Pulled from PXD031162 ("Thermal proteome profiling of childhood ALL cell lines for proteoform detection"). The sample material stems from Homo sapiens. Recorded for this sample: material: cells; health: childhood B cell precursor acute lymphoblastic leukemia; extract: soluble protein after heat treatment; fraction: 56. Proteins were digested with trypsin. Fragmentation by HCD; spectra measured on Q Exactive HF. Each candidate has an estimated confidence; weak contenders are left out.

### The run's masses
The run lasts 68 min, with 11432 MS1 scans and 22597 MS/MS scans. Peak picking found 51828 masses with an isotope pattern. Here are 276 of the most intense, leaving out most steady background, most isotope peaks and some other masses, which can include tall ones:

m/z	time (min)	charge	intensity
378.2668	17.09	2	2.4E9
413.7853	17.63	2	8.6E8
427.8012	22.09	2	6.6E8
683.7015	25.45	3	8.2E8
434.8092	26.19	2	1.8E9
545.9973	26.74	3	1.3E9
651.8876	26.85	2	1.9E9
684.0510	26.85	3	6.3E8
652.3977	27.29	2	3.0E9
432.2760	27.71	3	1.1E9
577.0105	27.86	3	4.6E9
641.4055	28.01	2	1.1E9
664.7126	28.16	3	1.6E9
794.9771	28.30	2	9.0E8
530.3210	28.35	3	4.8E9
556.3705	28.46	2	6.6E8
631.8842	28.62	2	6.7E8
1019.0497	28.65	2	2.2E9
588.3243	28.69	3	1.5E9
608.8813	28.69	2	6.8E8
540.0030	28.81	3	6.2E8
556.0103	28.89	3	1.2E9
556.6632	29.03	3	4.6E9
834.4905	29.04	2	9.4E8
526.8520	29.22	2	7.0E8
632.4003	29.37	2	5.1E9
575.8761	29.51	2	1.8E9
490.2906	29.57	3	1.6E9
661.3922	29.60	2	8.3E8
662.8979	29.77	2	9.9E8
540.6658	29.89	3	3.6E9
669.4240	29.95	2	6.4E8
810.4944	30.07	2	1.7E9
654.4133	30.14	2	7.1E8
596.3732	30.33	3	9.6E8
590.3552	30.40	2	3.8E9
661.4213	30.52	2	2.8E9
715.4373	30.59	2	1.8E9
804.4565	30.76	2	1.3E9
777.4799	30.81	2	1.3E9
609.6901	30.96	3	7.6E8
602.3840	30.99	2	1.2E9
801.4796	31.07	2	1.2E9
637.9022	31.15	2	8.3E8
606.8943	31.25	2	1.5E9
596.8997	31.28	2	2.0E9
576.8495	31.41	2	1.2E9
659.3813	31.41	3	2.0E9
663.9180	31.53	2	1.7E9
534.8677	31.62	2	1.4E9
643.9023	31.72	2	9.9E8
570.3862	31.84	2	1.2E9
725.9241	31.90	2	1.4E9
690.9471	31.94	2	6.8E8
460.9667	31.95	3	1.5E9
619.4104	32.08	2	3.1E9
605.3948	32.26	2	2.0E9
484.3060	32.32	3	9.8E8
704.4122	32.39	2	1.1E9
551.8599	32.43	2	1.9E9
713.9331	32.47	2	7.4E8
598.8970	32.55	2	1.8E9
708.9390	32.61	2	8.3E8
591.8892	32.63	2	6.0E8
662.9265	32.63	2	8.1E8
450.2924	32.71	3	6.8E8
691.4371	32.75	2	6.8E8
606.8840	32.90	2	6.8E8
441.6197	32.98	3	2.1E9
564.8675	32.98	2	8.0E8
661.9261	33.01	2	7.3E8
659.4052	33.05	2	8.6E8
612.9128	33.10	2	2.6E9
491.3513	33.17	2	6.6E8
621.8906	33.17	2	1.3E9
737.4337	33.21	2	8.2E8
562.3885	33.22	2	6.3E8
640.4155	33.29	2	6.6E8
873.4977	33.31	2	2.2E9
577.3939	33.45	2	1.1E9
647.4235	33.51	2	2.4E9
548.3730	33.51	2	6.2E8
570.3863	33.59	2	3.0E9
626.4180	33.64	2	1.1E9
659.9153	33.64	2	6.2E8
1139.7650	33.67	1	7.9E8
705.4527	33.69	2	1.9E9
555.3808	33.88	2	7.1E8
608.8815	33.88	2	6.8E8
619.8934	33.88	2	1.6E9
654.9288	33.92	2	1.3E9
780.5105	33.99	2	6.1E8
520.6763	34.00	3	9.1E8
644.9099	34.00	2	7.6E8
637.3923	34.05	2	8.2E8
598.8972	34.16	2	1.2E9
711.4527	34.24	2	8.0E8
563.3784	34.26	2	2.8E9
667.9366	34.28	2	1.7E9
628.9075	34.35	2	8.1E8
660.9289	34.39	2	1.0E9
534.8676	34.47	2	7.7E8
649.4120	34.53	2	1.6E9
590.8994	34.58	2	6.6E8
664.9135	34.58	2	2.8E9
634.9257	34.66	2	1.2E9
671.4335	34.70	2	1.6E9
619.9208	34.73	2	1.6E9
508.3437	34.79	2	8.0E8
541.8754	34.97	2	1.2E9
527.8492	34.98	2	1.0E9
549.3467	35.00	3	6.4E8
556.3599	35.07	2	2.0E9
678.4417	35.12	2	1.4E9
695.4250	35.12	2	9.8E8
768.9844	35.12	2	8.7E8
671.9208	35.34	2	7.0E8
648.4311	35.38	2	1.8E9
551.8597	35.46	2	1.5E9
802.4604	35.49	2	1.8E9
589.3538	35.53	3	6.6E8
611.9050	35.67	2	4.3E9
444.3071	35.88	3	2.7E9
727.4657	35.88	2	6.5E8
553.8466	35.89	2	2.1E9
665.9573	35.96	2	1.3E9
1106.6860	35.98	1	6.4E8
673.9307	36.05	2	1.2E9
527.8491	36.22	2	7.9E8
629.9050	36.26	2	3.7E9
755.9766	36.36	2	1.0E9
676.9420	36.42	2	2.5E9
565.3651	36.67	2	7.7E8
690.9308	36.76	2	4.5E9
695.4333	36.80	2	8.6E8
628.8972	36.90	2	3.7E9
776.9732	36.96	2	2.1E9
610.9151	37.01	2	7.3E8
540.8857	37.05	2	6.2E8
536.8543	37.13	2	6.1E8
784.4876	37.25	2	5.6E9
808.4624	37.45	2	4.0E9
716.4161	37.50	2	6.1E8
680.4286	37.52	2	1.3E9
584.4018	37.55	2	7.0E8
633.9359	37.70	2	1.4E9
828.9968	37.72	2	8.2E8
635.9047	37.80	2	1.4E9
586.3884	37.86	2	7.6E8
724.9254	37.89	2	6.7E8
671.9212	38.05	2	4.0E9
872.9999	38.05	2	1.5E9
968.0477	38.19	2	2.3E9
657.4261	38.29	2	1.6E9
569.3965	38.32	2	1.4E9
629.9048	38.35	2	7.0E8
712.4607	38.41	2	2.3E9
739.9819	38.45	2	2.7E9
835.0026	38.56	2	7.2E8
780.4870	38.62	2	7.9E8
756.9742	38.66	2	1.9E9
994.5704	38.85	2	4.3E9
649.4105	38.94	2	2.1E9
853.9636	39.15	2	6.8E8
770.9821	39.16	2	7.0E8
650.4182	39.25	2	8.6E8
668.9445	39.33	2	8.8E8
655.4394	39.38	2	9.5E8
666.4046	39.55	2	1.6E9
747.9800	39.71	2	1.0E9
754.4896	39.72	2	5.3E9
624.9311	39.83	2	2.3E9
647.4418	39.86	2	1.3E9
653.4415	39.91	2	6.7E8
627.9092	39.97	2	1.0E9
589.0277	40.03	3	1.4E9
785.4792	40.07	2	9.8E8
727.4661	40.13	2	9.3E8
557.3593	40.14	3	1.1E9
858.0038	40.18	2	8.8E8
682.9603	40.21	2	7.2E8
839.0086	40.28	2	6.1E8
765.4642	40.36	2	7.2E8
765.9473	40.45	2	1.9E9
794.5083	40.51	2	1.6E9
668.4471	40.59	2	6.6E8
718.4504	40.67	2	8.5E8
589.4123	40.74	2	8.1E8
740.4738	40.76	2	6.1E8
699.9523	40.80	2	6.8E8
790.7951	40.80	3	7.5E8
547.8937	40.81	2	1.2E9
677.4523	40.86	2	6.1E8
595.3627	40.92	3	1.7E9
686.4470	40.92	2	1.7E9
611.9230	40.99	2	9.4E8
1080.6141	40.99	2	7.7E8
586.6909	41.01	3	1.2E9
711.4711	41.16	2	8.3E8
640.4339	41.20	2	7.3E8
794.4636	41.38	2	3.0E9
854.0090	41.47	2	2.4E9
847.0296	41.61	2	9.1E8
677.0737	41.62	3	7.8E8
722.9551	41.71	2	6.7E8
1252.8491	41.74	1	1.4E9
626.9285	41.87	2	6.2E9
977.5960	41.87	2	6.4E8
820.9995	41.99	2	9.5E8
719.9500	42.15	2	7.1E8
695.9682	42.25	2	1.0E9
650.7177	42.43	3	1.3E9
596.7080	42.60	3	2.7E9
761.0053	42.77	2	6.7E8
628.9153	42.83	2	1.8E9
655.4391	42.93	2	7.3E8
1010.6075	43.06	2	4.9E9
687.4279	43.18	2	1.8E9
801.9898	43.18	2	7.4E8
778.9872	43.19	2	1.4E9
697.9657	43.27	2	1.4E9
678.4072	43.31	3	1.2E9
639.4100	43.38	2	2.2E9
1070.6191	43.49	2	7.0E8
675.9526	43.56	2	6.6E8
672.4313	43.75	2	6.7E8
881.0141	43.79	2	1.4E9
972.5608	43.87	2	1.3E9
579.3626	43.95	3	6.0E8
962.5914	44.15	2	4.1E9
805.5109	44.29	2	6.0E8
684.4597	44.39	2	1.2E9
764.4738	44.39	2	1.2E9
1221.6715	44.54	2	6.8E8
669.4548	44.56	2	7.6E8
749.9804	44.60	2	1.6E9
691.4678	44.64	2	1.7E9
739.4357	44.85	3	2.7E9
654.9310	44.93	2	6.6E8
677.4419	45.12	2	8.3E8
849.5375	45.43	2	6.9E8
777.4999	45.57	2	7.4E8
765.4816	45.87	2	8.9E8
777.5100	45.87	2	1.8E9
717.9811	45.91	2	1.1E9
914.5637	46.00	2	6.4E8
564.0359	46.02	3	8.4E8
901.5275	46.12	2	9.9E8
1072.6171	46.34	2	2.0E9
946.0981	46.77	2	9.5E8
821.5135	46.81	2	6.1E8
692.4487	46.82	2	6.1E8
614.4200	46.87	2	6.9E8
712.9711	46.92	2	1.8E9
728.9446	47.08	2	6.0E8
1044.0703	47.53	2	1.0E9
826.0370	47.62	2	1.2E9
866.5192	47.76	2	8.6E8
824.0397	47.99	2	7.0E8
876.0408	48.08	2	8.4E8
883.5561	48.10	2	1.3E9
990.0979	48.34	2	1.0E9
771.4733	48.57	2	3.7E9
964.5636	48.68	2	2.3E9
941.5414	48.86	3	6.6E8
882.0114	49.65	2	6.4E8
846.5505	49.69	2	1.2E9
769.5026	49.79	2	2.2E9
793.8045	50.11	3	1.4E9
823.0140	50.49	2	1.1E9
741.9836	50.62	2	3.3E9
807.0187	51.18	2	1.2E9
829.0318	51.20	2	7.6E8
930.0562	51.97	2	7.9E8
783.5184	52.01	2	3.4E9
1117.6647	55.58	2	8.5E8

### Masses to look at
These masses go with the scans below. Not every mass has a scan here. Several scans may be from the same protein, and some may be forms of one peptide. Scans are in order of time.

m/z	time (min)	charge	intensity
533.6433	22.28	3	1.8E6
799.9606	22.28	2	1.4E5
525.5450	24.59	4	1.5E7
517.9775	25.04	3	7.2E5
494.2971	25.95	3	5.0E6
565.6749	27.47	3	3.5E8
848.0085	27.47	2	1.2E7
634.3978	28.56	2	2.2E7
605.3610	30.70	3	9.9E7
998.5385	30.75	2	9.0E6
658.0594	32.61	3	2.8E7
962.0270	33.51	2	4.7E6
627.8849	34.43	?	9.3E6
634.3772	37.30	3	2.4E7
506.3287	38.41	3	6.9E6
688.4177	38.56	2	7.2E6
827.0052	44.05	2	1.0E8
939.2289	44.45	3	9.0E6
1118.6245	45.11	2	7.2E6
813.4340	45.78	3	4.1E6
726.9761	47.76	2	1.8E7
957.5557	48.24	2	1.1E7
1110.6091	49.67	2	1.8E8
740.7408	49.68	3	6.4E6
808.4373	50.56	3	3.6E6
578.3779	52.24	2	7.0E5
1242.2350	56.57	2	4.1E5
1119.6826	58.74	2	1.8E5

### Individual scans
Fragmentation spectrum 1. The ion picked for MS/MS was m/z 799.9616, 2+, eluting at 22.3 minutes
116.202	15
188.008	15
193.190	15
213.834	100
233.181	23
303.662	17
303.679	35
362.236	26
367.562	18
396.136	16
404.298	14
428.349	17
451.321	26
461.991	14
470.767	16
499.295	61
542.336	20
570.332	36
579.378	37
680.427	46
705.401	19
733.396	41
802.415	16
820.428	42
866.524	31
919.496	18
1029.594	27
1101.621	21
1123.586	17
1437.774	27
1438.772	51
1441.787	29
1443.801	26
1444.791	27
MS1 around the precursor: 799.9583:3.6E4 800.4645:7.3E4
Fragment assignments:
y1+ +K(tmtpro): 451.321
y3+ +GA: 579.378
y4+ +T: 680.427
y6+ +SV: 866.524
y7+ +Y: 1029.594
b1+ +(tmtpro)-G: 362.236
b2+ +H: 499.295
b3+ +A: 570.332
b4+ +Y: 733.396
b5+ +S: 820.428
b6+ +V: 919.496
b5-H2O+: 802.415
a3+: 542.336
a4+: 705.401
Match: (tmtpro)-GHAYSVTGAK(tmtpro), 99%
Protein: Calpain-1 catalytic subunit (CAPN1, P07384)

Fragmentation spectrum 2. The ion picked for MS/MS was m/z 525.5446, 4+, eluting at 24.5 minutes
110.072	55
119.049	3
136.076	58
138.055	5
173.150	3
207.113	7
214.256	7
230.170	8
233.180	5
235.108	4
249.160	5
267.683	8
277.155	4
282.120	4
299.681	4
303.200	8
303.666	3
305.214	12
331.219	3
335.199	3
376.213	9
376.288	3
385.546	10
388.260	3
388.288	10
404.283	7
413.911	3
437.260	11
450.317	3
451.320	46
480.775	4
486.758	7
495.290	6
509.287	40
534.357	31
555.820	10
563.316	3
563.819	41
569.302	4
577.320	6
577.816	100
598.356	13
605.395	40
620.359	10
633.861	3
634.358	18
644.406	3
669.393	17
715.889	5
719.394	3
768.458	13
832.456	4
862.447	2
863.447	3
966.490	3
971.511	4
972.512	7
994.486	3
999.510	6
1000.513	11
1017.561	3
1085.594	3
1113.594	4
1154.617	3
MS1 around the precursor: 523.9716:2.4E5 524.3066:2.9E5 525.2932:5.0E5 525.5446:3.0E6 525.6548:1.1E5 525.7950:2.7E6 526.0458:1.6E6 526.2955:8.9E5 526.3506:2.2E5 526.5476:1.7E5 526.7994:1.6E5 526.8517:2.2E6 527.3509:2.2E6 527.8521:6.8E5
Fragment assignments:
y1+ +K(tmtpro): 451.320
y2+ +M(ox): 598.356
y2++: 299.681
y3+ +A: 669.393
y3++: 335.199
y4+ +Y: 832.456
b1+ +(tmtpro)-V: 404.283
b3++ +TR: 331.219
b5++ +PD: 437.260
b6++ +S: 480.775
b7+ +G: 1017.561
b7++: 509.287
b8+ +H: 1154.617
b8++: 577.816
b8+++: 385.546
b9++ +L: 634.358
b10++ +Y: 715.889
y2-CH4SO+: 534.357
y2-CH4SO++: 267.683
y3-CH4SO+: 605.395
y3-CH4SO++: 303.200
y4-CH4SO+: 768.458
b3-NH3+: 644.406
b8-NH3++: 569.302
a1+: 376.288
int YA-CO: 207.113
int YA: 235.108
int LY-CO: 249.160
int LY: 277.155
int SGH: 282.120
imm H: 110.072
imm Y: 136.076
intact tag: 305.214
Match: (tmtpro)-VTRPDSGHLYAM(ox)K(tmtpro), 99%
Protein: Ribosomal protein S6 kinase alpha-1 (RPS6KA1, Q15418)

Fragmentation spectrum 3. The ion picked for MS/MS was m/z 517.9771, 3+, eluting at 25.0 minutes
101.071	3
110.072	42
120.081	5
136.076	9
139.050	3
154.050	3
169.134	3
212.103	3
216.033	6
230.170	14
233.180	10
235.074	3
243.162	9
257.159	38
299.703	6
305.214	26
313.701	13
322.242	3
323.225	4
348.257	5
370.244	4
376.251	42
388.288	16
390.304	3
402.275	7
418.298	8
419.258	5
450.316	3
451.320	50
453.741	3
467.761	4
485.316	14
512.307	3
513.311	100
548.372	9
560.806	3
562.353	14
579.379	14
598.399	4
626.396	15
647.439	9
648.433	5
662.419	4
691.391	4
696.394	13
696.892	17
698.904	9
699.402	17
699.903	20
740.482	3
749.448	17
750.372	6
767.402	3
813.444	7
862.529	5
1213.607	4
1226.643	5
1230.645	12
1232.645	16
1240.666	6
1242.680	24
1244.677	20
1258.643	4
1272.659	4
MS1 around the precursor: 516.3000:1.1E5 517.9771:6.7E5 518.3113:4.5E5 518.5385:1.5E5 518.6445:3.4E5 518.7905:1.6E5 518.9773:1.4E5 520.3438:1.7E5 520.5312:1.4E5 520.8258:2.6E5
Fragment assignments:
y1+ +K(tmtpro): 451.320
y2+ +Q: 579.379
y4+ +SM(ox): 813.444
b1+ +(tmtpro)-A: 376.251
b2+ +H: 513.311
b2++: 257.159
b3+ +I: 626.396
b3++: 313.701
b4++ +L: 370.244
y2-NH3+: 562.353
y3-CH4SO+: 662.419
y4-CH4SO+: 749.448
y5-CH4SO+: 862.529
a1+: 348.257
a2+: 485.316
a3+: 598.399
parent-NH3+++: 512.307
int SM(ox): 235.074
imm Q: 101.071
imm H: 110.072
intact tag: 305.214
Match: (tmtpro)-AHILSM(ox)QK(tmtpro), 98%
Protein: Type II inositol 1,4,5-trisphosphate 5-phosphatase (INPP5B, P32019)

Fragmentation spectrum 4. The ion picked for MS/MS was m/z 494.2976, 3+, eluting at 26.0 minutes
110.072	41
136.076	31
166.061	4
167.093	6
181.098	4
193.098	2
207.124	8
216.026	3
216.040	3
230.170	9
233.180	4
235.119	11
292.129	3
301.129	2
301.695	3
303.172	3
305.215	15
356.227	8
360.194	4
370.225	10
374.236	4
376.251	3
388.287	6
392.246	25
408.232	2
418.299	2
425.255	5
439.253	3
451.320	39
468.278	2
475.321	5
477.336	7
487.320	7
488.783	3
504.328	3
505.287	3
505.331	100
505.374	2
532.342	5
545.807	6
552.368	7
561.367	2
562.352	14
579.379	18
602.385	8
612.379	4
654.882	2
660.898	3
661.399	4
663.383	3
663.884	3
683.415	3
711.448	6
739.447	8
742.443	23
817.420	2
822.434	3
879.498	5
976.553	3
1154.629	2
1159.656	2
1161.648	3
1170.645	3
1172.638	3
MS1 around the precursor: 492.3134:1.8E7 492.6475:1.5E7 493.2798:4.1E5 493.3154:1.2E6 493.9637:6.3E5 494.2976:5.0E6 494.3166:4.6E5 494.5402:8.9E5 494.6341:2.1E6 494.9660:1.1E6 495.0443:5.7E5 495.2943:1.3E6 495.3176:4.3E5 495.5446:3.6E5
Fragment assignments:
y1+ +K(tmtpro): 451.320
y2+ +Q: 579.379
y3+ +Y: 742.443
y4+ +H: 879.498
y5+ +P: 976.553
y5++: 488.783
b1+ +(tmtpro)-S: 392.246
b2+ +L: 505.331
b3+ +P: 602.385
b4+ +H: 739.447
b4++: 370.225
y2-H2O+: 561.367
y2-NH3+: 562.352
b2-H2O+: 487.320
a2+: 477.336
a4+: 711.448
int PH-CO: 207.124
int PH: 235.119
int YQ: 292.129
int HY: 301.129
imm H: 110.072
imm Y: 136.076
intact tag: 305.215
Match: (tmtpro)-SLPHYQK(tmtpro), 99%
Protein: Matrin-3 (MATR3, P43243)

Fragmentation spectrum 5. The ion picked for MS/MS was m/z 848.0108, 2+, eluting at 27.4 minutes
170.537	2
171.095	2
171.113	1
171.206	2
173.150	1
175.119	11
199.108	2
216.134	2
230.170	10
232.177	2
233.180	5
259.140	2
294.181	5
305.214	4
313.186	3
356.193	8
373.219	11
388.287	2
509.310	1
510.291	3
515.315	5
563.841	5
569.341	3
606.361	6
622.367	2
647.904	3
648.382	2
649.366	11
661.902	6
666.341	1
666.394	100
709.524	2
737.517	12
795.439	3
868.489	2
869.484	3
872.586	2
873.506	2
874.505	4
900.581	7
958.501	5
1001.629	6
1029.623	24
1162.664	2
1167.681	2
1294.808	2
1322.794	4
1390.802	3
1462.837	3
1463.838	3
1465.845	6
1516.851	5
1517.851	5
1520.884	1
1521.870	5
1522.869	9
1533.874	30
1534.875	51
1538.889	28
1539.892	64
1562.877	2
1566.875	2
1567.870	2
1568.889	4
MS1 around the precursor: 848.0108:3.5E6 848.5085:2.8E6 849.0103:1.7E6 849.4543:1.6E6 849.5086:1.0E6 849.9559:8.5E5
Fragment assignments:
y1+ +R: 175.119
y3+ +PT: 373.219
y5+ +PV: 569.341
y6+ +P: 666.394
y7+ +E: 795.439
y8+ +Y: 958.501
b1+ +(tmtpro)-K(tmtpro): 737.517
b2+ +Y: 900.581
b3+ +E: 1029.623
b4++ +P: 563.841
b6+ +PV: 1322.794
b6++: 661.902
b8+ +PT: 1520.884
y2-NH3+: 259.140
y3-NH3+: 356.193
y6-H2O+: 648.382
y6-NH3+: 649.366
a1+: 709.524
a2+: 872.586
a3+: 1001.629
a6+: 1294.808
int PT-CO: 171.113
int PT: 199.108
int PPV: 294.181
intact tag: 305.214
Match: (tmtpro)-K(tmtpro)YEPPVPTR, 99%
Protein: 26S proteasome regulatory subunit 4 (PSMC1, P62191)

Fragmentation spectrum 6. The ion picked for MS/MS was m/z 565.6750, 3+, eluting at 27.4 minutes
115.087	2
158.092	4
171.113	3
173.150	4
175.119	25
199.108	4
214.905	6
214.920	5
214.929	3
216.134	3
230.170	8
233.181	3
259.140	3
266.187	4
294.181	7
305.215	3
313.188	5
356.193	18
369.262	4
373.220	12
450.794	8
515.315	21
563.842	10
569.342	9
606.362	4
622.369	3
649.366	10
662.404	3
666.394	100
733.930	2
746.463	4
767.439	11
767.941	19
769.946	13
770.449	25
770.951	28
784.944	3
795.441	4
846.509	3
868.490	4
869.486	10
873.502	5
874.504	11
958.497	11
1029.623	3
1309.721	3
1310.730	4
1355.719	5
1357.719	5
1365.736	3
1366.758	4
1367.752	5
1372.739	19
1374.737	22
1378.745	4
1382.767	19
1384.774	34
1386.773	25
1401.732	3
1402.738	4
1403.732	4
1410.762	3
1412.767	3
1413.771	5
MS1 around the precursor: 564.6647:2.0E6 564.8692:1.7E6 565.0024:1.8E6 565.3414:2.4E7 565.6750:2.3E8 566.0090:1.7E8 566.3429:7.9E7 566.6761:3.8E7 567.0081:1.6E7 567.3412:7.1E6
The same neutral mass as scan 5, at another charge and at about the same time. The peaks in common include that scan's b3+, b4++, y1+, y3+, y5+, y6+, y7+ and y8+.
Fragment assignments:
y1+ +R: 175.119
y3+ +PT: 373.220
y5+ +PV: 569.342
y6+ +P: 666.394
y7+ +E: 795.441
y8+ +Y: 958.497
b1++ +(tmtpro)-K(tmtpro): 369.262
b2++ +Y: 450.794
b3+ +E: 1029.623
b3++: 515.315
b4++ +P: 563.842
y1-NH3+: 158.092
y2-NH3+: 259.140
y3-NH3+: 356.193
y6-NH3+: 649.366
int PPV: 294.181
intact tag: 305.215
Match: (tmtpro)-K(tmtpro)YEPPVPTR, 99%
Protein: 26S proteasome regulatory subunit 4 (PSMC1, P62191)

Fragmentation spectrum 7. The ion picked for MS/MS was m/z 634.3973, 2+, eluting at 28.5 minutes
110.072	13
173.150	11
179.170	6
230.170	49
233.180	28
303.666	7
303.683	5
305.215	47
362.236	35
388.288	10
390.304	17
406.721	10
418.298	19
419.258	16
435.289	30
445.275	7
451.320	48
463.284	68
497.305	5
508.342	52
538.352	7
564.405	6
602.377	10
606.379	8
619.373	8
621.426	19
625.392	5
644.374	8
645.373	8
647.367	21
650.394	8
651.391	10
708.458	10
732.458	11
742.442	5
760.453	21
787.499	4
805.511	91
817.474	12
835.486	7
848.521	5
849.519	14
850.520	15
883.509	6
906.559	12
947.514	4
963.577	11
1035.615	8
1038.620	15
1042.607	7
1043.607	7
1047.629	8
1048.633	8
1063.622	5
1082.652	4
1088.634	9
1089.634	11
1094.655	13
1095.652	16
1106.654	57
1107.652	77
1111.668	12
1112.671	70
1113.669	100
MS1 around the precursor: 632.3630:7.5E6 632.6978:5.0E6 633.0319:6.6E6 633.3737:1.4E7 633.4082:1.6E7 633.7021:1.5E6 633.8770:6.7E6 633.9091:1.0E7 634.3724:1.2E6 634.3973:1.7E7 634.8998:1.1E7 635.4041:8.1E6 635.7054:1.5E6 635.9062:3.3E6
Fragment assignments:
y1+ +K(tmtpro): 451.320
y2+ +G: 508.342
y3+ +L: 621.426
y4+ +S: 708.458
y5+ +P: 805.511
y6+ +T: 906.559
b1+ +(tmtpro)-G: 362.236
b2+ +T: 463.284
b4+ +PS: 647.367
b5+ +L: 760.453
b6+ +G: 817.474
y5-H2O+: 787.499
b2-H2O+: 445.275
b5-H2O+: 742.442
a2+: 435.289
a4+: 619.373
a5+: 732.458
parent-H2O++: 625.392
intact tag: 305.215
Match: (tmtpro)-GTPSLGK(tmtpro), 99%
Protein: HIRA-interacting protein 3 (HIRIP3, Q9BW71)

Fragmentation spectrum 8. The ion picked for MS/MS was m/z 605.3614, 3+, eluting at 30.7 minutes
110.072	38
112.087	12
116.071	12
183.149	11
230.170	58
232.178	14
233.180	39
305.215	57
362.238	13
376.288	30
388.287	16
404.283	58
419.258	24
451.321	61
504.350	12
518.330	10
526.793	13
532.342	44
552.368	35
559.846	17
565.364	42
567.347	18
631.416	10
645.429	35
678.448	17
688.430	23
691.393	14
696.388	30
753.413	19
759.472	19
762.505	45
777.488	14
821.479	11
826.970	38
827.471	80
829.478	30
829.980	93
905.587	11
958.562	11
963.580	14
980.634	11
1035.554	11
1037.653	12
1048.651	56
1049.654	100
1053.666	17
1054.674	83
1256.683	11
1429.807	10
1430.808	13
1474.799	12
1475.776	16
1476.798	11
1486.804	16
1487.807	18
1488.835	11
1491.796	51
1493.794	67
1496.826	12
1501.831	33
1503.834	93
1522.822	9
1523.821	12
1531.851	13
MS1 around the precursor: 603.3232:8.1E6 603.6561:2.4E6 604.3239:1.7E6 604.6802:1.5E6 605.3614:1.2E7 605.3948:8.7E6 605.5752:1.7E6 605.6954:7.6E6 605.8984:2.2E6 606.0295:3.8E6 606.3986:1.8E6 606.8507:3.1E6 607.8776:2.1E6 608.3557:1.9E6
Fragment assignments:
y1+ +K(tmtpro): 451.321
y2+ +T: 552.368
y4+ +PL: 762.505
y7++ +GE(me)R: 559.846
b1+ +(tmtpro)-V: 404.283
b2+ +Y: 567.347
b3+ +E: 696.388
b4+ +G: 753.413
b6++ +E(me)R: 526.793
a1+: 376.288
imm R-NH3: 112.087
intact tag: 305.215
Match: (tmtpro)-VYEGE(me)RPLTK(tmtpro), 85%
Protein: Endoplasmic reticulum chaperone BiP (HSPA5, P11021)

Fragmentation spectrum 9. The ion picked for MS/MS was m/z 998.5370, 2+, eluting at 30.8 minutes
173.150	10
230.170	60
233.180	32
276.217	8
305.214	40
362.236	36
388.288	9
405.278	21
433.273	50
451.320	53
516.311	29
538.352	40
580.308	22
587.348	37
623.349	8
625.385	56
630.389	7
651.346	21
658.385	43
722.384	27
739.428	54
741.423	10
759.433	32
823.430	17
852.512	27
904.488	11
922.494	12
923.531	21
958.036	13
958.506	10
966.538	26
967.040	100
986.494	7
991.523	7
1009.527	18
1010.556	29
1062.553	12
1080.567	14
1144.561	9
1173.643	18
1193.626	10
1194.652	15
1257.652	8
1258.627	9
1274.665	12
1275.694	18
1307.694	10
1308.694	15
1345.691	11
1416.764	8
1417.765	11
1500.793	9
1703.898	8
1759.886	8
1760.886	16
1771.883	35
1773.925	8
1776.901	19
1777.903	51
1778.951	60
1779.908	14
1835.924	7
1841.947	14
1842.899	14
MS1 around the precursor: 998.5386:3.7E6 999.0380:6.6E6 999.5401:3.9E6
Fragment assignments:
y1+ +K(tmtpro): 451.320
y2+ +S: 538.352
y3+ +S: 625.385
y4+ +N: 739.428
y5+ +L: 852.512
y8+ +YSA: 1173.643
y11+ +AAT: 1416.764
b1+ +(tmtpro)-G: 362.236
b2+ +A: 433.273
b3+ +M(ox): 580.308
b4+ +A: 651.346
b5+ +A: 722.384
b6+ +T: 823.430
b7+ +Y: 986.494
b9+ +SA: 1144.561
b10+ +L: 1257.652
b3-CH4SO+: 516.311
b4-CH4SO+: 587.348
b5-CH4SO+: 658.385
b6-CH4SO+: 759.433
b7-CH4SO+: 922.494
b8-CH4SO+: 1009.527
b9-CH4SO+: 1080.567
b11-CH4SO+: 1307.694
a2+: 405.278
a4+: 623.349
parent-CH4SO++: 966.538
intact tag: 305.214
b11-CH4SO+ M+1: 1308.694
y11+ M+1: 1417.765
Match: (tmtpro)-GAM(ox)AATYSALNSSK(tmtpro), 99%
Protein: Ribosomal protein S6 kinase alpha-1 (RPS6KA1, Q15418)

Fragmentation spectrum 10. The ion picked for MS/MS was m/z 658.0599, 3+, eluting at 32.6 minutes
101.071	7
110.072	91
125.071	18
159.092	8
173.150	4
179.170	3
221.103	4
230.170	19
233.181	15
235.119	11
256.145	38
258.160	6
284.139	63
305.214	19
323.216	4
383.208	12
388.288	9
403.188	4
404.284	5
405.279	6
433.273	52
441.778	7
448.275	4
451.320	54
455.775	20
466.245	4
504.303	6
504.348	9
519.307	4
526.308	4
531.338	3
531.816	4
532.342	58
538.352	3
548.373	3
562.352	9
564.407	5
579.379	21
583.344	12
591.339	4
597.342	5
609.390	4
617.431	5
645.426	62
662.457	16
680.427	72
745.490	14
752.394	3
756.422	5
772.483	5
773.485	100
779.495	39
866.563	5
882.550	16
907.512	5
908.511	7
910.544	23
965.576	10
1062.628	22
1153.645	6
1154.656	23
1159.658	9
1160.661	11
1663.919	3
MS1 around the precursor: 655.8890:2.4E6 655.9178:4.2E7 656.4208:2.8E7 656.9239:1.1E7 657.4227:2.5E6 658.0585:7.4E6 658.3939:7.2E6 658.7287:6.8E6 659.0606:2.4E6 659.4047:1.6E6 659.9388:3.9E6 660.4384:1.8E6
Fragment assignments:
y1+ +K(tmtpro): 451.320
y2+ +Q: 579.379
y3+ +T: 680.427
y4+ +V: 779.495
y5+ +W: 965.576
y6+ +P: 1062.628
y6++: 531.816
b1+ +(tmtpro)-Q: 433.273
b2+ +V: 532.342
b3+ +L: 645.426
b4+ +Q: 773.485
b5+ +H: 910.544
b5++: 455.775
b6++ +P: 504.303
b7++ +W: 597.342
y2-NH3+: 562.352
y7-H2O++: 591.339
a1+: 405.279
a2+: 504.348
a3+: 617.431
a4+: 745.490
a5+: 882.550
int HP: 235.119
int PW-CO: 256.145
int PW: 284.139
int PWV: 383.208
imm Q: 101.071
imm H: 110.072
imm W: 159.092
intact tag: 305.214
Match: (tmtpro)-QVLQHPWVTQK(tmtpro), 99%
Protein: Ribosomal protein S6 kinase alpha-1 (RPS6KA1, Q15418)

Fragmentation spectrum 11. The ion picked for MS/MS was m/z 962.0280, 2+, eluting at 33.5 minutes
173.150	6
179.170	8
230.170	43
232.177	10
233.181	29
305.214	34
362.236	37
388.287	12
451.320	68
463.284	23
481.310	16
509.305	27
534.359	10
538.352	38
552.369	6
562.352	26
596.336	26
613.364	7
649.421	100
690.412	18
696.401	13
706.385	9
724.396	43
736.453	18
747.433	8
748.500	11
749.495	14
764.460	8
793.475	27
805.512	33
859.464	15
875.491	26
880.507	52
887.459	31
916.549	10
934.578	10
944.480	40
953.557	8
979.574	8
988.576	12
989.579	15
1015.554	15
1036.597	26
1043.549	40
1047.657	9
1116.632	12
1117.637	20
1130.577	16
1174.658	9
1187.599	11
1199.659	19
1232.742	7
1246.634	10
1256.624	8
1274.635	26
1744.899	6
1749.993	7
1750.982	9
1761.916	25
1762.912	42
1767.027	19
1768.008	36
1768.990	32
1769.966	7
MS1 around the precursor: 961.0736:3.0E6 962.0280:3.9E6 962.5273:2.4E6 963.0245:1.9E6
Fragment assignments:
y1+ +K(tmtpro): 451.320
y2+ +T: 552.369
y3+ +P: 649.421
y4+ +S: 736.453
y5+ +G: 793.475
y6+ +S: 880.507
y7+ +V: 979.574
y8+ +G: 1036.597
y9+ +Y: 1199.659
b1+ +(tmtpro)-G: 362.236
b2+ +F: 509.305
b3+ +S: 596.336
b4+ +Q: 724.396
b5+ +Y: 887.459
b6+ +G: 944.480
b7+ +V: 1043.549
b8+ +S: 1130.577
b9+ +G: 1187.599
b10+ +S: 1274.635
y2-H2O+: 534.359
b4-H2O+: 706.385
b10-H2O+: 1256.624
a2+: 481.310
a4+: 696.401
a5+: 859.464
a7+: 1015.554
a10+: 1246.634
intact tag: 305.214
Match: (tmtpro)-GFSQYGVSGSPTK(tmtpro), 99%
Protein: GATOR2 complex protein MIOS (MIOS, Q9NXC5)

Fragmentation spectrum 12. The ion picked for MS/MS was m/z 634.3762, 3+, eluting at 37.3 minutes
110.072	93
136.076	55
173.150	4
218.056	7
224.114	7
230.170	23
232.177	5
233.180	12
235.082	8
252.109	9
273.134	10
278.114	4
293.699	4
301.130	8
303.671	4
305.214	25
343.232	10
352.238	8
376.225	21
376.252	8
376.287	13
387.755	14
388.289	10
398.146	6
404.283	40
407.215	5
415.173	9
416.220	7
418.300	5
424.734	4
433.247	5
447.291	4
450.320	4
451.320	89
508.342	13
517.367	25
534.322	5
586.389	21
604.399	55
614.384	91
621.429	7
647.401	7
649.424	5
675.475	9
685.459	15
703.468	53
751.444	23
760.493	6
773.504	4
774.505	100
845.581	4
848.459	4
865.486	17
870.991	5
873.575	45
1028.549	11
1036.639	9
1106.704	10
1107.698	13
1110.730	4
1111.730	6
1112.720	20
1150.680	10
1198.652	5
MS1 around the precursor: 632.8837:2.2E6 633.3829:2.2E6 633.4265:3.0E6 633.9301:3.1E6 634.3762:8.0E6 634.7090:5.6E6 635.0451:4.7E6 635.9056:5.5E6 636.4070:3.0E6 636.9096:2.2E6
Fragment assignments:
y1+ +K(tmtpro): 451.320
y2+ +Y: 614.384
y3+ +H: 751.444
y3++: 376.225
y4+ +N: 865.486
y4++: 433.247
y5+ +Y: 1028.549
y7+ +AV: 1198.652
b1+ +(tmtpro)-V: 404.283
b2+ +L: 517.367
b3+ +S: 604.399
b4+ +V: 703.468
b5+ +A: 774.505
b6+ +V: 873.575
b7+ +Y: 1036.639
b8+ +N: 1150.680
y4-NH3+: 848.459
y4-NH3++: 424.734
b3-H2O+: 586.389
b4-H2O+: 685.459
a1+: 376.287
a4+: 675.475
a6+: 845.581
int NH-CO: 224.114
int NH: 252.109
int HY-CO: 273.134
int YN: 278.114
int HY: 301.130
int YNH: 415.173
imm H: 110.072
imm Y: 136.076
intact tag: 305.214
Match: (tmtpro)-VLSVAVYNHYK(tmtpro), 99%
Protein: ATP-dependent clpX-like chaperone, mitochondrial (CLPX, O76031)

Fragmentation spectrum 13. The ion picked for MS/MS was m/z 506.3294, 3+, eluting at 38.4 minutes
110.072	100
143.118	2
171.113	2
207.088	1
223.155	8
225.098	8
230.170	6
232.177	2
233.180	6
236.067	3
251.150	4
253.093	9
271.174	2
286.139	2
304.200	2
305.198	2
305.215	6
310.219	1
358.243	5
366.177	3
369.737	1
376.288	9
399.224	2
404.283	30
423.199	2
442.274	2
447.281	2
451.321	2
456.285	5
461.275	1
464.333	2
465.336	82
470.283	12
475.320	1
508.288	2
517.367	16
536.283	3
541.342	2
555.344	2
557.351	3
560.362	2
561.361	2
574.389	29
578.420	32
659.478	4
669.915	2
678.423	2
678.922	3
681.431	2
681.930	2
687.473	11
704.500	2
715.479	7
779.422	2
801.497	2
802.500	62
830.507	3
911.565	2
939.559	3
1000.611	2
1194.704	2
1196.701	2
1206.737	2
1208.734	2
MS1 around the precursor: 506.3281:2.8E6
Fragment assignments: none made
Match: unassigned

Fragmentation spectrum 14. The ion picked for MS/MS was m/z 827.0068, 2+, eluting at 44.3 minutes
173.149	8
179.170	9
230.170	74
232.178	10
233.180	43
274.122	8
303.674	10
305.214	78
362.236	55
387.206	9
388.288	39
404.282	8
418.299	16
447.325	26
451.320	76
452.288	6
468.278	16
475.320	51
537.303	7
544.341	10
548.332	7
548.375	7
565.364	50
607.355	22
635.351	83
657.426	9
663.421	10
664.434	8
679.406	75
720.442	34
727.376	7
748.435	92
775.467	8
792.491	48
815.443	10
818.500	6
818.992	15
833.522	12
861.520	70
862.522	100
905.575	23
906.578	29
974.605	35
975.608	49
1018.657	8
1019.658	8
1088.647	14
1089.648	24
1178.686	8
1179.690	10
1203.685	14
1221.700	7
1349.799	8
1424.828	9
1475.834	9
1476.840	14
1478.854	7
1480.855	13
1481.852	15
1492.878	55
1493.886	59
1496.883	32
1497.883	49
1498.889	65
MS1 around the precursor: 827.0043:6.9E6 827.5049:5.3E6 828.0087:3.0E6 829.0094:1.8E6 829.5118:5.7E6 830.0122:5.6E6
Fragment assignments:
y1+ +K(tmtpro): 451.320
y2+ +N: 565.364
y3+ +N: 679.406
y4+ +I: 792.491
y5+ +I: 905.575
y6+ +I: 1018.657
y7+ +C(cam): 1178.686
b1+ +(tmtpro)-G: 362.236
b2+ +L: 475.320
b3+ +C(cam): 635.351
b4+ +I: 748.435
b5+ +I: 861.520
b6+ +I: 974.605
b7+ +N: 1088.647
y2-NH3+: 548.332
y4-NH3+: 775.467
a2+: 447.325
a3+: 607.355
a4+: 720.442
a5+: 833.522
int LC(cam): 274.122
int LC(cam)I: 387.206
intact tag: 305.214
y6+ M+1: 1019.658
y7+ M+1: 1179.690
Match: (tmtpro)-GLC(cam)IIINNK(tmtpro), 99%
Protein: Caspase-3 (CASP3, P42574)

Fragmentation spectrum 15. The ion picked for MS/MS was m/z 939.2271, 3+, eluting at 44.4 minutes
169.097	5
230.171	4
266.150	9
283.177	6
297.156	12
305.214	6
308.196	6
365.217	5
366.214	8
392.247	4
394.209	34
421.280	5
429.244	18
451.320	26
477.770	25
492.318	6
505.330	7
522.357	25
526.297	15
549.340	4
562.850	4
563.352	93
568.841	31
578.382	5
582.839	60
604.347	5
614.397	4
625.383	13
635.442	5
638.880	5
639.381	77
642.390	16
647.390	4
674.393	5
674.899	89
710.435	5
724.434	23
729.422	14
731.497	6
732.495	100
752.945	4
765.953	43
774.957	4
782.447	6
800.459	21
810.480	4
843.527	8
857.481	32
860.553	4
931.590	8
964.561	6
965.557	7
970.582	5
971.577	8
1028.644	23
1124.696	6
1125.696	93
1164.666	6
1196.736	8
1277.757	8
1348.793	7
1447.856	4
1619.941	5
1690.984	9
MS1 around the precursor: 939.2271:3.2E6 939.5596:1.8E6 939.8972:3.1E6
Fragment assignments:
y1+ +K(tmtpro): 451.320
y2+ +A: 522.357
y3+ +L: 635.442
y4+ +P: 732.495
y5+ +Q: 860.553
y6+ +A: 931.590
y7+ +P: 1028.644
y8+ +P: 1125.696
y8++: 563.352
y9+ +A: 1196.736
b1+ +(tmtpro)-S: 392.247
b2+ +L: 505.330
b3+ +H: 642.390
b4+ +S: 729.422
b4++: 365.217
b5+ +A: 800.459
b6+ +G: 857.481
b6++: 429.244
b7++ +P: 477.770
b8++ +P: 526.297
b9+ +L: 1164.666
b9++: 582.839
b10+ +L: 1277.757
b10++: 639.381
b11+ +A: 1348.793
b11++: 674.899
b12+ +V: 1447.856
b12++: 724.434
b13++ +T: 774.957
b14+ +A: 1619.941
b14++: 810.480
b15+ +A: 1690.984
y5-NH3+: 843.527
b5-H2O+: 782.447
b13-H2O++: 765.953
a3+: 614.397
int AP: 169.097
int APP: 266.150
int PAQ: 297.156
int PPL: 308.196
int PPAQ: 394.209
int PPLL: 421.280
int PPLLA: 492.318
int PPAQPL: 604.347
intact tag: 305.214
Match: (tmtpro)-SLHSAGPPLLAVTAAPPAQPLAK(tmtpro), 99%
Protein: Bromodomain-containing protein 2 (BRD2, P25440)

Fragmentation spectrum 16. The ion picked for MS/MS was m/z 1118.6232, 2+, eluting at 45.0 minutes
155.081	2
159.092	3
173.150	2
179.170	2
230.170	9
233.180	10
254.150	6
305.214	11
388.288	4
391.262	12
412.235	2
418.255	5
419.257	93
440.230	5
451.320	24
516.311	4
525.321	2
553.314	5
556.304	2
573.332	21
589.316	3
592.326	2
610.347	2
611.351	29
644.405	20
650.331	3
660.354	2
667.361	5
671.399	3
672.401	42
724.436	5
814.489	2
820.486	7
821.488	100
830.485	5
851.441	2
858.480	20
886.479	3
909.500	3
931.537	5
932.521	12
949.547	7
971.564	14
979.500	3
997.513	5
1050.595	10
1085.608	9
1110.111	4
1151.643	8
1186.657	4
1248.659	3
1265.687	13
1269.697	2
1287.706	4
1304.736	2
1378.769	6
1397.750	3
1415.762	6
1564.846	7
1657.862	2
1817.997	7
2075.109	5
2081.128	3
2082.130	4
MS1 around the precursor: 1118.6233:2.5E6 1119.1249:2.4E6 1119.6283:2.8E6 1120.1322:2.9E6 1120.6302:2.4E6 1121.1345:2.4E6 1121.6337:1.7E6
Fragment assignments:
y1+ +K(tmtpro): 451.320
y2+ +C(cam): 611.351
y3+ +L: 724.436
y4+ +P: 821.488
y5+ +Q: 949.547
y6+ +T: 1050.595
y7+ +T: 1151.643
y8+ +N: 1265.687
y9+ +L: 1378.769
y10+ +W: 1564.846
y13+ +PGV: 1817.997
y13++: 909.500
b1+ +(tmtpro)-N: 419.257
b2+ +P: 516.311
b3+ +G: 573.332
b4+ +V: 672.401
b5+ +W: 858.480
b6+ +L: 971.564
b7+ +N: 1085.608
b8+ +T: 1186.657
b9+ +T: 1287.706
b10+ +Q: 1415.762
y5-NH3+: 932.521
y8-NH3+: 1248.659
b3-NH3+: 556.304
b9-H2O+: 1269.697
b10-H2O+: 1397.750
a1+: 391.262
a4+: 644.405
a5+: 830.485
parent-NH3++: 1110.111
int PG: 155.081
int PGV: 254.150
int PGVW: 440.230
int PGVWL: 553.314
int PGVWLN: 667.361
imm W: 159.092
intact tag: 305.214
Match: (tmtpro)-NPGVWLNTTQPLC(cam)K(tmtpro), 99%
Protein: Methyl-CpG-binding domain protein 3 (MBD3, O95983)

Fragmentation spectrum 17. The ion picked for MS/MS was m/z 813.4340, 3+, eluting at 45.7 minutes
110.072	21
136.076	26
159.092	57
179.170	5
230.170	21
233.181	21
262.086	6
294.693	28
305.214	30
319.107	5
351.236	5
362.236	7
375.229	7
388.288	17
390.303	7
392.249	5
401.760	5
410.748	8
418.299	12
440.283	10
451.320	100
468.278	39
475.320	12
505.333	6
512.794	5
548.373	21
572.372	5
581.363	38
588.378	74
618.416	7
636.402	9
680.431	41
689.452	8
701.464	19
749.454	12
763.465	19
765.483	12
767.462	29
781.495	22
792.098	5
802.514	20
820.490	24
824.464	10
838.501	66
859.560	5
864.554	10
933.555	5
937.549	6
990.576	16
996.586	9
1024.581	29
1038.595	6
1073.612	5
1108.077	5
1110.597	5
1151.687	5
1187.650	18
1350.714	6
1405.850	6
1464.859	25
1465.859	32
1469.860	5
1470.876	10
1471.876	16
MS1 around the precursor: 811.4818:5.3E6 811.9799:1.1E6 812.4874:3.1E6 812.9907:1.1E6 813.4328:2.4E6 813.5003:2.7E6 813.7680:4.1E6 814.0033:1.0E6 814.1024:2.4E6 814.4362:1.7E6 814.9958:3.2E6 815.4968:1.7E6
Fragment assignments:
y1+ +K(tmtpro): 451.320
y2+ +H: 588.378
y2++: 294.693
y3+ +L: 701.464
y3++: 351.236
y4+ +T: 802.514
y4++: 401.760
y5+ +M: 933.555
y6+ +G: 990.576
b1+ +(tmtpro)-Y: 468.278
b2+ +I: 581.363
b3+ +V: 680.431
b4+ +S: 767.462
b5+ +A: 838.501
b6+ +W: 1024.581
b7+ +Y: 1187.650
y7-CH4SO+: 1073.612
y9-CH4SO+: 1350.714
b4-H2O+: 749.454
b5-H2O+: 820.490
a1+: 440.283
a6+: 996.586
parent-CH4SO+++: 792.098
int NM(ox): 262.086
int NM(ox)G: 319.107
imm H: 110.072
imm Y: 136.076
imm W: 159.092
intact tag: 305.214
Match: (tmtpro)-YIVSAWYNM(ox)GMTLHK(tmtpro), 99%
Protein: Protein Hook homolog 3 (HOOK3, Q86VS8)

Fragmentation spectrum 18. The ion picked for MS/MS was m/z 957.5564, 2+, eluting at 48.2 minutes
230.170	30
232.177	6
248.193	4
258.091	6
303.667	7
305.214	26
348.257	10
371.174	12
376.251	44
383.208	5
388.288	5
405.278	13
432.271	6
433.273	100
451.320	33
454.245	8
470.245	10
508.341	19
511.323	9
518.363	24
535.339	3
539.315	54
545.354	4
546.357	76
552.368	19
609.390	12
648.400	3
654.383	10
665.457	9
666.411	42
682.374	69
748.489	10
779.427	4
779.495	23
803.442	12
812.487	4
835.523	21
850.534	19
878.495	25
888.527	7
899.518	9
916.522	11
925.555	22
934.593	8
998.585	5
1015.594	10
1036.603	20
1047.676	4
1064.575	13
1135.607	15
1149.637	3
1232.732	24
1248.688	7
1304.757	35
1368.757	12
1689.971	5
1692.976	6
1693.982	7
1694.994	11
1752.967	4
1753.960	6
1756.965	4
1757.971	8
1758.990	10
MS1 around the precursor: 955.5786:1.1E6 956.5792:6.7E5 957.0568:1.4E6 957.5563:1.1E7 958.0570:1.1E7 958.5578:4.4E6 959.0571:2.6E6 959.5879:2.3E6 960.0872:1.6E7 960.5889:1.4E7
Fragment assignments:
y1+ +K(tmtpro): 451.320
y2+ +T: 552.368
y3+ +L: 665.457
y4+ +M(ox): 812.487
y5+ +S: 899.518
y6+ +V: 998.585
y9+ +PC(cam)I: 1368.757
b1+ +(tmtpro)-Q: 433.273
b2+ +I: 546.357
b4+ +PC(cam): 803.442
b5+ +I: 916.522
b6+ +V: 1015.594
y2-NH3+: 535.339
y4-CH4SO+: 748.489
y5-CH4SO+: 835.523
y6-CH4SO+: 934.593
y7-CH4SO+: 1047.676
y9-CH4SO+: 1304.757
a1+: 405.278
a2+: 518.363
a5+: 888.527
parent-CH4SO++: 925.555
int IPC(cam): 371.174
int PC(cam)IV: 470.245
intact tag: 305.214
Match: (tmtpro)-QIPC(cam)IVSM(ox)LTK(tmtpro), 99%
Protein: Caspase-3 (CASP3, P42574)

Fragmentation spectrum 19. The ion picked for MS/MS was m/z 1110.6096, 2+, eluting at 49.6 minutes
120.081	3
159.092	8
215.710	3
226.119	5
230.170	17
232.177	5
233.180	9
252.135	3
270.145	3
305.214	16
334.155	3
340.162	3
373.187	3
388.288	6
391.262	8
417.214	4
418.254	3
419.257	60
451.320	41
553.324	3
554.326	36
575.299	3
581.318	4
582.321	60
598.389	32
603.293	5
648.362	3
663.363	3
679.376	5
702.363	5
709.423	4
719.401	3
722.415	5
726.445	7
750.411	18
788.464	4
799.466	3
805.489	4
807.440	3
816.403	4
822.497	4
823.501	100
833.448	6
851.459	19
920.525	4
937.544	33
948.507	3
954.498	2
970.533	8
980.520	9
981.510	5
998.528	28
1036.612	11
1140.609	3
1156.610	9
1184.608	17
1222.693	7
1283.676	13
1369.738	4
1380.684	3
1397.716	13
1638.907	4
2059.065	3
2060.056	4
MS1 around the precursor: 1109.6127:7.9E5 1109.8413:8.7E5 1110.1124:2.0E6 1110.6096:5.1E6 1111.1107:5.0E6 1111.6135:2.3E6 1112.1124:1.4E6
Fragment assignments:
y1+ +K(tmtpro): 451.320
y2+ +F: 598.389
y3+ +Q: 726.445
y4+ +P: 823.501
y5+ +N: 937.544
y6+ +V: 1036.612
y7+ +W: 1222.693
y11+: 1638.907
b1+ +(tmtpro)-N: 419.257
b2+ +Y: 582.321
b3+ +P: 679.376
b4+ +A: 750.411
b5+ +T: 851.459
b6+ +F: 998.528
b7+ +W: 1184.608
b8+ +V: 1283.676
b9+ +N: 1397.716
y3-NH3+: 709.423
y4-H2O+: 805.489
y5-NH3+: 920.525
b5-H2O+: 833.448
b6-H2O+: 980.520
b6-NH3+: 981.510
b9-NH3+: 1380.684
a1+: 391.262
a2+: 554.326
a4+: 722.415
a6+: 970.533
a7+: 1156.610
int PQ: 226.119
int PAT-H2O: 252.135
int PAT: 270.145
int FW: 334.155
int NPQ: 340.162
int PQF: 373.187
int PATF: 417.214
int PATFW: 603.293
int PATFWV: 702.363
imm F: 120.081
imm W: 159.092
intact tag: 305.214
Match: (tmtpro)-NYPATFWVNPQFK(tmtpro), 99%
Protein: Calpain-1 catalytic subunit (CAPN1, P07384)

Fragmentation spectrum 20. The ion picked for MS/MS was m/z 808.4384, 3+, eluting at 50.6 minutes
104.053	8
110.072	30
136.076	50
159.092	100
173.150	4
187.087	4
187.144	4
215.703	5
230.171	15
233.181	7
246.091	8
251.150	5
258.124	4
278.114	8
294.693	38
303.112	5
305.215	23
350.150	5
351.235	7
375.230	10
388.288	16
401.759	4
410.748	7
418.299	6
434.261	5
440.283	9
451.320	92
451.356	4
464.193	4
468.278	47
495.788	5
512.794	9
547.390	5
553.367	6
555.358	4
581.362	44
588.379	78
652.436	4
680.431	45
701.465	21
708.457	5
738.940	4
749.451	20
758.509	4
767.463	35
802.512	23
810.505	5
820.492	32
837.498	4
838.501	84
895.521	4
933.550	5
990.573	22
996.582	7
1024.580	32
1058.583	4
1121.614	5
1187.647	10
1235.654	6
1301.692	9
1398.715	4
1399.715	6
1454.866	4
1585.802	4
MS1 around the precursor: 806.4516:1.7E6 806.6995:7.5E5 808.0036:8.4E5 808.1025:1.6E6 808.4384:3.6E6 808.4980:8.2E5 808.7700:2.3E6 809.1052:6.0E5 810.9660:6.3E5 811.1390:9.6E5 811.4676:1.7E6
Fragment assignments:
y1+ +K(tmtpro): 451.320
y2+ +H: 588.379
y2++: 294.693
y3+ +L: 701.465
y3++: 351.235
y4+ +T: 802.512
y4++: 401.759
y5+ +M: 933.550
y6+ +G: 990.573
y6++: 495.788
y7+ +M: 1121.614
y8+ +N: 1235.654
y9+ +Y: 1398.715
b1+ +(tmtpro)-Y: 468.278
b2+ +I: 581.362
b3+ +V: 680.431
b4+ +S: 767.463
b5+ +A: 838.501
b6+ +W: 1024.580
b7+ +Y: 1187.647
b8+ +N: 1301.692
b4-H2O+: 749.451
b5-H2O+: 820.492
a1+: 440.283
a2+: 553.367
a3+: 652.436
a5+: 810.505
a6+: 996.582
int NM: 246.091
int LH: 251.150
int AW: 258.124
int YN: 278.114
int NMG: 303.112
int WY: 350.150
int WYN: 464.193
imm M: 104.053
imm H: 110.072
imm Y: 136.076
imm W: 159.092
intact tag: 305.215
y9+ M+1: 1399.715
Match: (tmtpro)-YIVSAWYNMGMTLHK(tmtpro) selected as M+1, 99%
Protein: Protein Hook homolog 3 (HOOK3, Q86VS8)

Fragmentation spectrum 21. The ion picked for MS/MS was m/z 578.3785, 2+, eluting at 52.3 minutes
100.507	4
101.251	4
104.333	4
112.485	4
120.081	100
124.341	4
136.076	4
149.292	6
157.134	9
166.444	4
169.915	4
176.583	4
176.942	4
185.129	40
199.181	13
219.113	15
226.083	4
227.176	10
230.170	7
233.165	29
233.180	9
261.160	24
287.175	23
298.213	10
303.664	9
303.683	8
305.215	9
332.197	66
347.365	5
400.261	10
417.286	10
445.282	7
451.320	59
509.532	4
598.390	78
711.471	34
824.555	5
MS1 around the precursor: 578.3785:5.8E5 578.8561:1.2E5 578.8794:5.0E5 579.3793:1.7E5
Fragment assignments:
y1+ +K(tmtpro): 451.320
y2+ +F: 598.390
y3+ +L: 711.471
y4+ +L: 824.555
b2+ +LA: 185.129
b3+ +F: 332.197
b4+ +L: 445.282
a2+: 157.134
a4+: 417.286
int LL-CO: 199.181
int AF: 219.113
int LL: 227.176
int FL-CO: 233.165
int FL: 261.160
imm F: 120.081
intact tag: 305.215
Match: LAFLLFK(tmtpro), 98%
Protein: Large ribosomal subunit protein mL38 (MRPL38, Q96DV4)

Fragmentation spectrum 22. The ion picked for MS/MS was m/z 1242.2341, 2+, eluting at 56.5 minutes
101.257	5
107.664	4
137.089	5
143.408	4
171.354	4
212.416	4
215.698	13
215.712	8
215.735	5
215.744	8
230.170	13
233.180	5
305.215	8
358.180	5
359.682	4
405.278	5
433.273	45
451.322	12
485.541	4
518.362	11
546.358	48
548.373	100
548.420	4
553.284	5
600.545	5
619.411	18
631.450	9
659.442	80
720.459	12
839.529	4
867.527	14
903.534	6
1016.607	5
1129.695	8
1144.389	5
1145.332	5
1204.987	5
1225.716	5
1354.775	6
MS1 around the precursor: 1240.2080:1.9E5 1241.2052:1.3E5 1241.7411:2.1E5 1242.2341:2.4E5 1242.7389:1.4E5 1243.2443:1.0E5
Fragment assignments:
y1+ +K(tmtpro): 451.322
y2+ +P: 548.373
y3+ +A: 619.411
y4+ +T: 720.459
y5+ +F: 867.527
y9+: 1225.716
b1+ +(tmtpro)-Q: 433.273
b2+ +L: 546.358
b3+ +L: 659.442
b5+ +PM(ox): 903.534
b6+ +L: 1016.607
b7+ +L: 1129.695
b5-CH4SO+: 839.529
a1+: 405.278
a2+: 518.362
a3+: 631.450
int LPM(ox): 358.180
intact tag: 305.215
Match: (tmtpro)-QLLPM(ox)LLQGTSIFTAPK(tmtpro) selected as M+1, 98%
Protein: Helicase MOV-10 (MOV10, Q9HCE1)

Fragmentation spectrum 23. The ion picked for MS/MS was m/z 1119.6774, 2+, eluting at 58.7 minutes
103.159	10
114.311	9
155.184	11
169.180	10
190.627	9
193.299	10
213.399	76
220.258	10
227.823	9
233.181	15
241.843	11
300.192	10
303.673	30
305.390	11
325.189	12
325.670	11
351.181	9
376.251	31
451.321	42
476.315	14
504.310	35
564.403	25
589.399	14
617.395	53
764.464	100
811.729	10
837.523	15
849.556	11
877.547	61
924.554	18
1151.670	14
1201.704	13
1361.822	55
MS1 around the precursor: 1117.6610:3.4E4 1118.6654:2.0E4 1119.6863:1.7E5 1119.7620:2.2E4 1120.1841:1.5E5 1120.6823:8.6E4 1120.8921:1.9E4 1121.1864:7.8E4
Fragment assignments:
y1+ +K(tmtpro): 451.321
y2+ +L: 564.403
y4+ +C(cam)L: 837.523
y5+ +S: 924.554
y7+ +NI: 1151.670
y9+ +PL: 1361.822
b1+ +(tmtpro)-A: 376.251
b2+ +Q: 504.310
b3+ +L: 617.395
b4+ +F: 764.464
b5+ +I: 877.547
a2+: 476.315
a3+: 589.399
a5+: 849.556
int PLN: 325.189
Match: (tmtpro)-AQLFIPLNISC(cam)LLK(tmtpro), 99%
Protein: GATOR1 complex protein DEPDC5 (DEPDC5, O75140)

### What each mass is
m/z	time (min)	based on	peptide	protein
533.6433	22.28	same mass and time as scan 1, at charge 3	(tmtpro)-GHAYSVTGAK(tmtpro)	CAPN1
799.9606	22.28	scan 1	(tmtpro)-GHAYSVTGAK(tmtpro)	CAPN1
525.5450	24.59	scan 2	(tmtpro)-VTRPDSGHLYAM(ox)K(tmtpro)	RPS6KA1
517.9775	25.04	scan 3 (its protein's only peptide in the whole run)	(tmtpro)-AHILSM(ox)QK(tmtpro)	INPP5B (rests on one peptide)
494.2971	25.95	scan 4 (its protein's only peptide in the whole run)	(tmtpro)-SLPHYQK(tmtpro)	MATR3 (rests on one peptide)
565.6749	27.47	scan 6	(tmtpro)-K(tmtpro)YEPPVPTR	PSMC1
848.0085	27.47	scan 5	(tmtpro)-K(tmtpro)YEPPVPTR	PSMC1
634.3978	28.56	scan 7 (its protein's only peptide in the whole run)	(tmtpro)-GTPSLGK(tmtpro)	HIRIP3 (rests on one peptide)
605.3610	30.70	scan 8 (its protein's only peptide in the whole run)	(tmtpro)-VYEGE(me)RPLTK(tmtpro)	HSPA5 (rests on one peptide)
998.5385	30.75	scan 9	(tmtpro)-GAM(ox)AATYSALNSSK(tmtpro)	RPS6KA1
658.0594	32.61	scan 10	(tmtpro)-QVLQHPWVTQK(tmtpro)	RPS6KA1
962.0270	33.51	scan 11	(tmtpro)-GFSQYGVSGSPTK(tmtpro)	MIOS
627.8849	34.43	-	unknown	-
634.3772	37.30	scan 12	(tmtpro)-VLSVAVYNHYK(tmtpro)	CLPX
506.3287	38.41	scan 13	unknown	-
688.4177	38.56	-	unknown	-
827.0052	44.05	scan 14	(tmtpro)-GLC(cam)IIINNK(tmtpro)	CASP3
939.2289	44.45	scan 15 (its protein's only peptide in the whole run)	(tmtpro)-SLHSAGPPLLAVTAAPPAQPLAK(tmtpro)	BRD2 (rests on one peptide)
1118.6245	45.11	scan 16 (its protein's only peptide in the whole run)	(tmtpro)-NPGVWLNTTQPLC(cam)K(tmtpro)	MBD3 (rests on one peptide)
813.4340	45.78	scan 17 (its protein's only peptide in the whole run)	(tmtpro)-YIVSAWYNM(ox)GMTLHK(tmtpro)	HOOK3 (rests on one peptide)
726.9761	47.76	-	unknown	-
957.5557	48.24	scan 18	(tmtpro)-QIPC(cam)IVSM(ox)LTK(tmtpro)	CASP3
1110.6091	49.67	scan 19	(tmtpro)-NYPATFWVNPQFK(tmtpro)	CAPN1
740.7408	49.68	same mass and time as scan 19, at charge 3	(tmtpro)-NYPATFWVNPQFK(tmtpro)	CAPN1
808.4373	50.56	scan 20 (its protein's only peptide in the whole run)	(tmtpro)-YIVSAWYNMGMTLHK(tmtpro) selected as M+1	HOOK3 (rests on one peptide)
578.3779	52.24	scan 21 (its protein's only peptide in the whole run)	LAFLLFK(tmtpro)	MRPL38 (rests on one peptide)
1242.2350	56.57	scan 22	(tmtpro)-QLLPM(ox)LLQGTSIFTAPK(tmtpro) selected as M+1	MOV10
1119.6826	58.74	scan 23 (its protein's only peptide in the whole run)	(tmtpro)-AQLFIPLNISC(cam)LLK(tmtpro)	DEPDC5 (rests on one peptide)

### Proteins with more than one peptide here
- Scans 1 and 19: 2 peptides of Calpain-1 catalytic subunit (CAPN1, P07384). These scans cover residues 271-280 and 386-398 of its 714 residues.
- Scans 2, 9 and 10: 3 peptides of Ribosomal protein S6 kinase alpha-1 (RPS6KA1, Q15418). These scans cover residues 82-94, 668-678 and 696-709 of its 735 residues.
- Scans 14 and 18: 2 peptides of Caspase-3 (CASP3, P42574). These scans cover residues 45-53 and 261-271 of its 277 residues.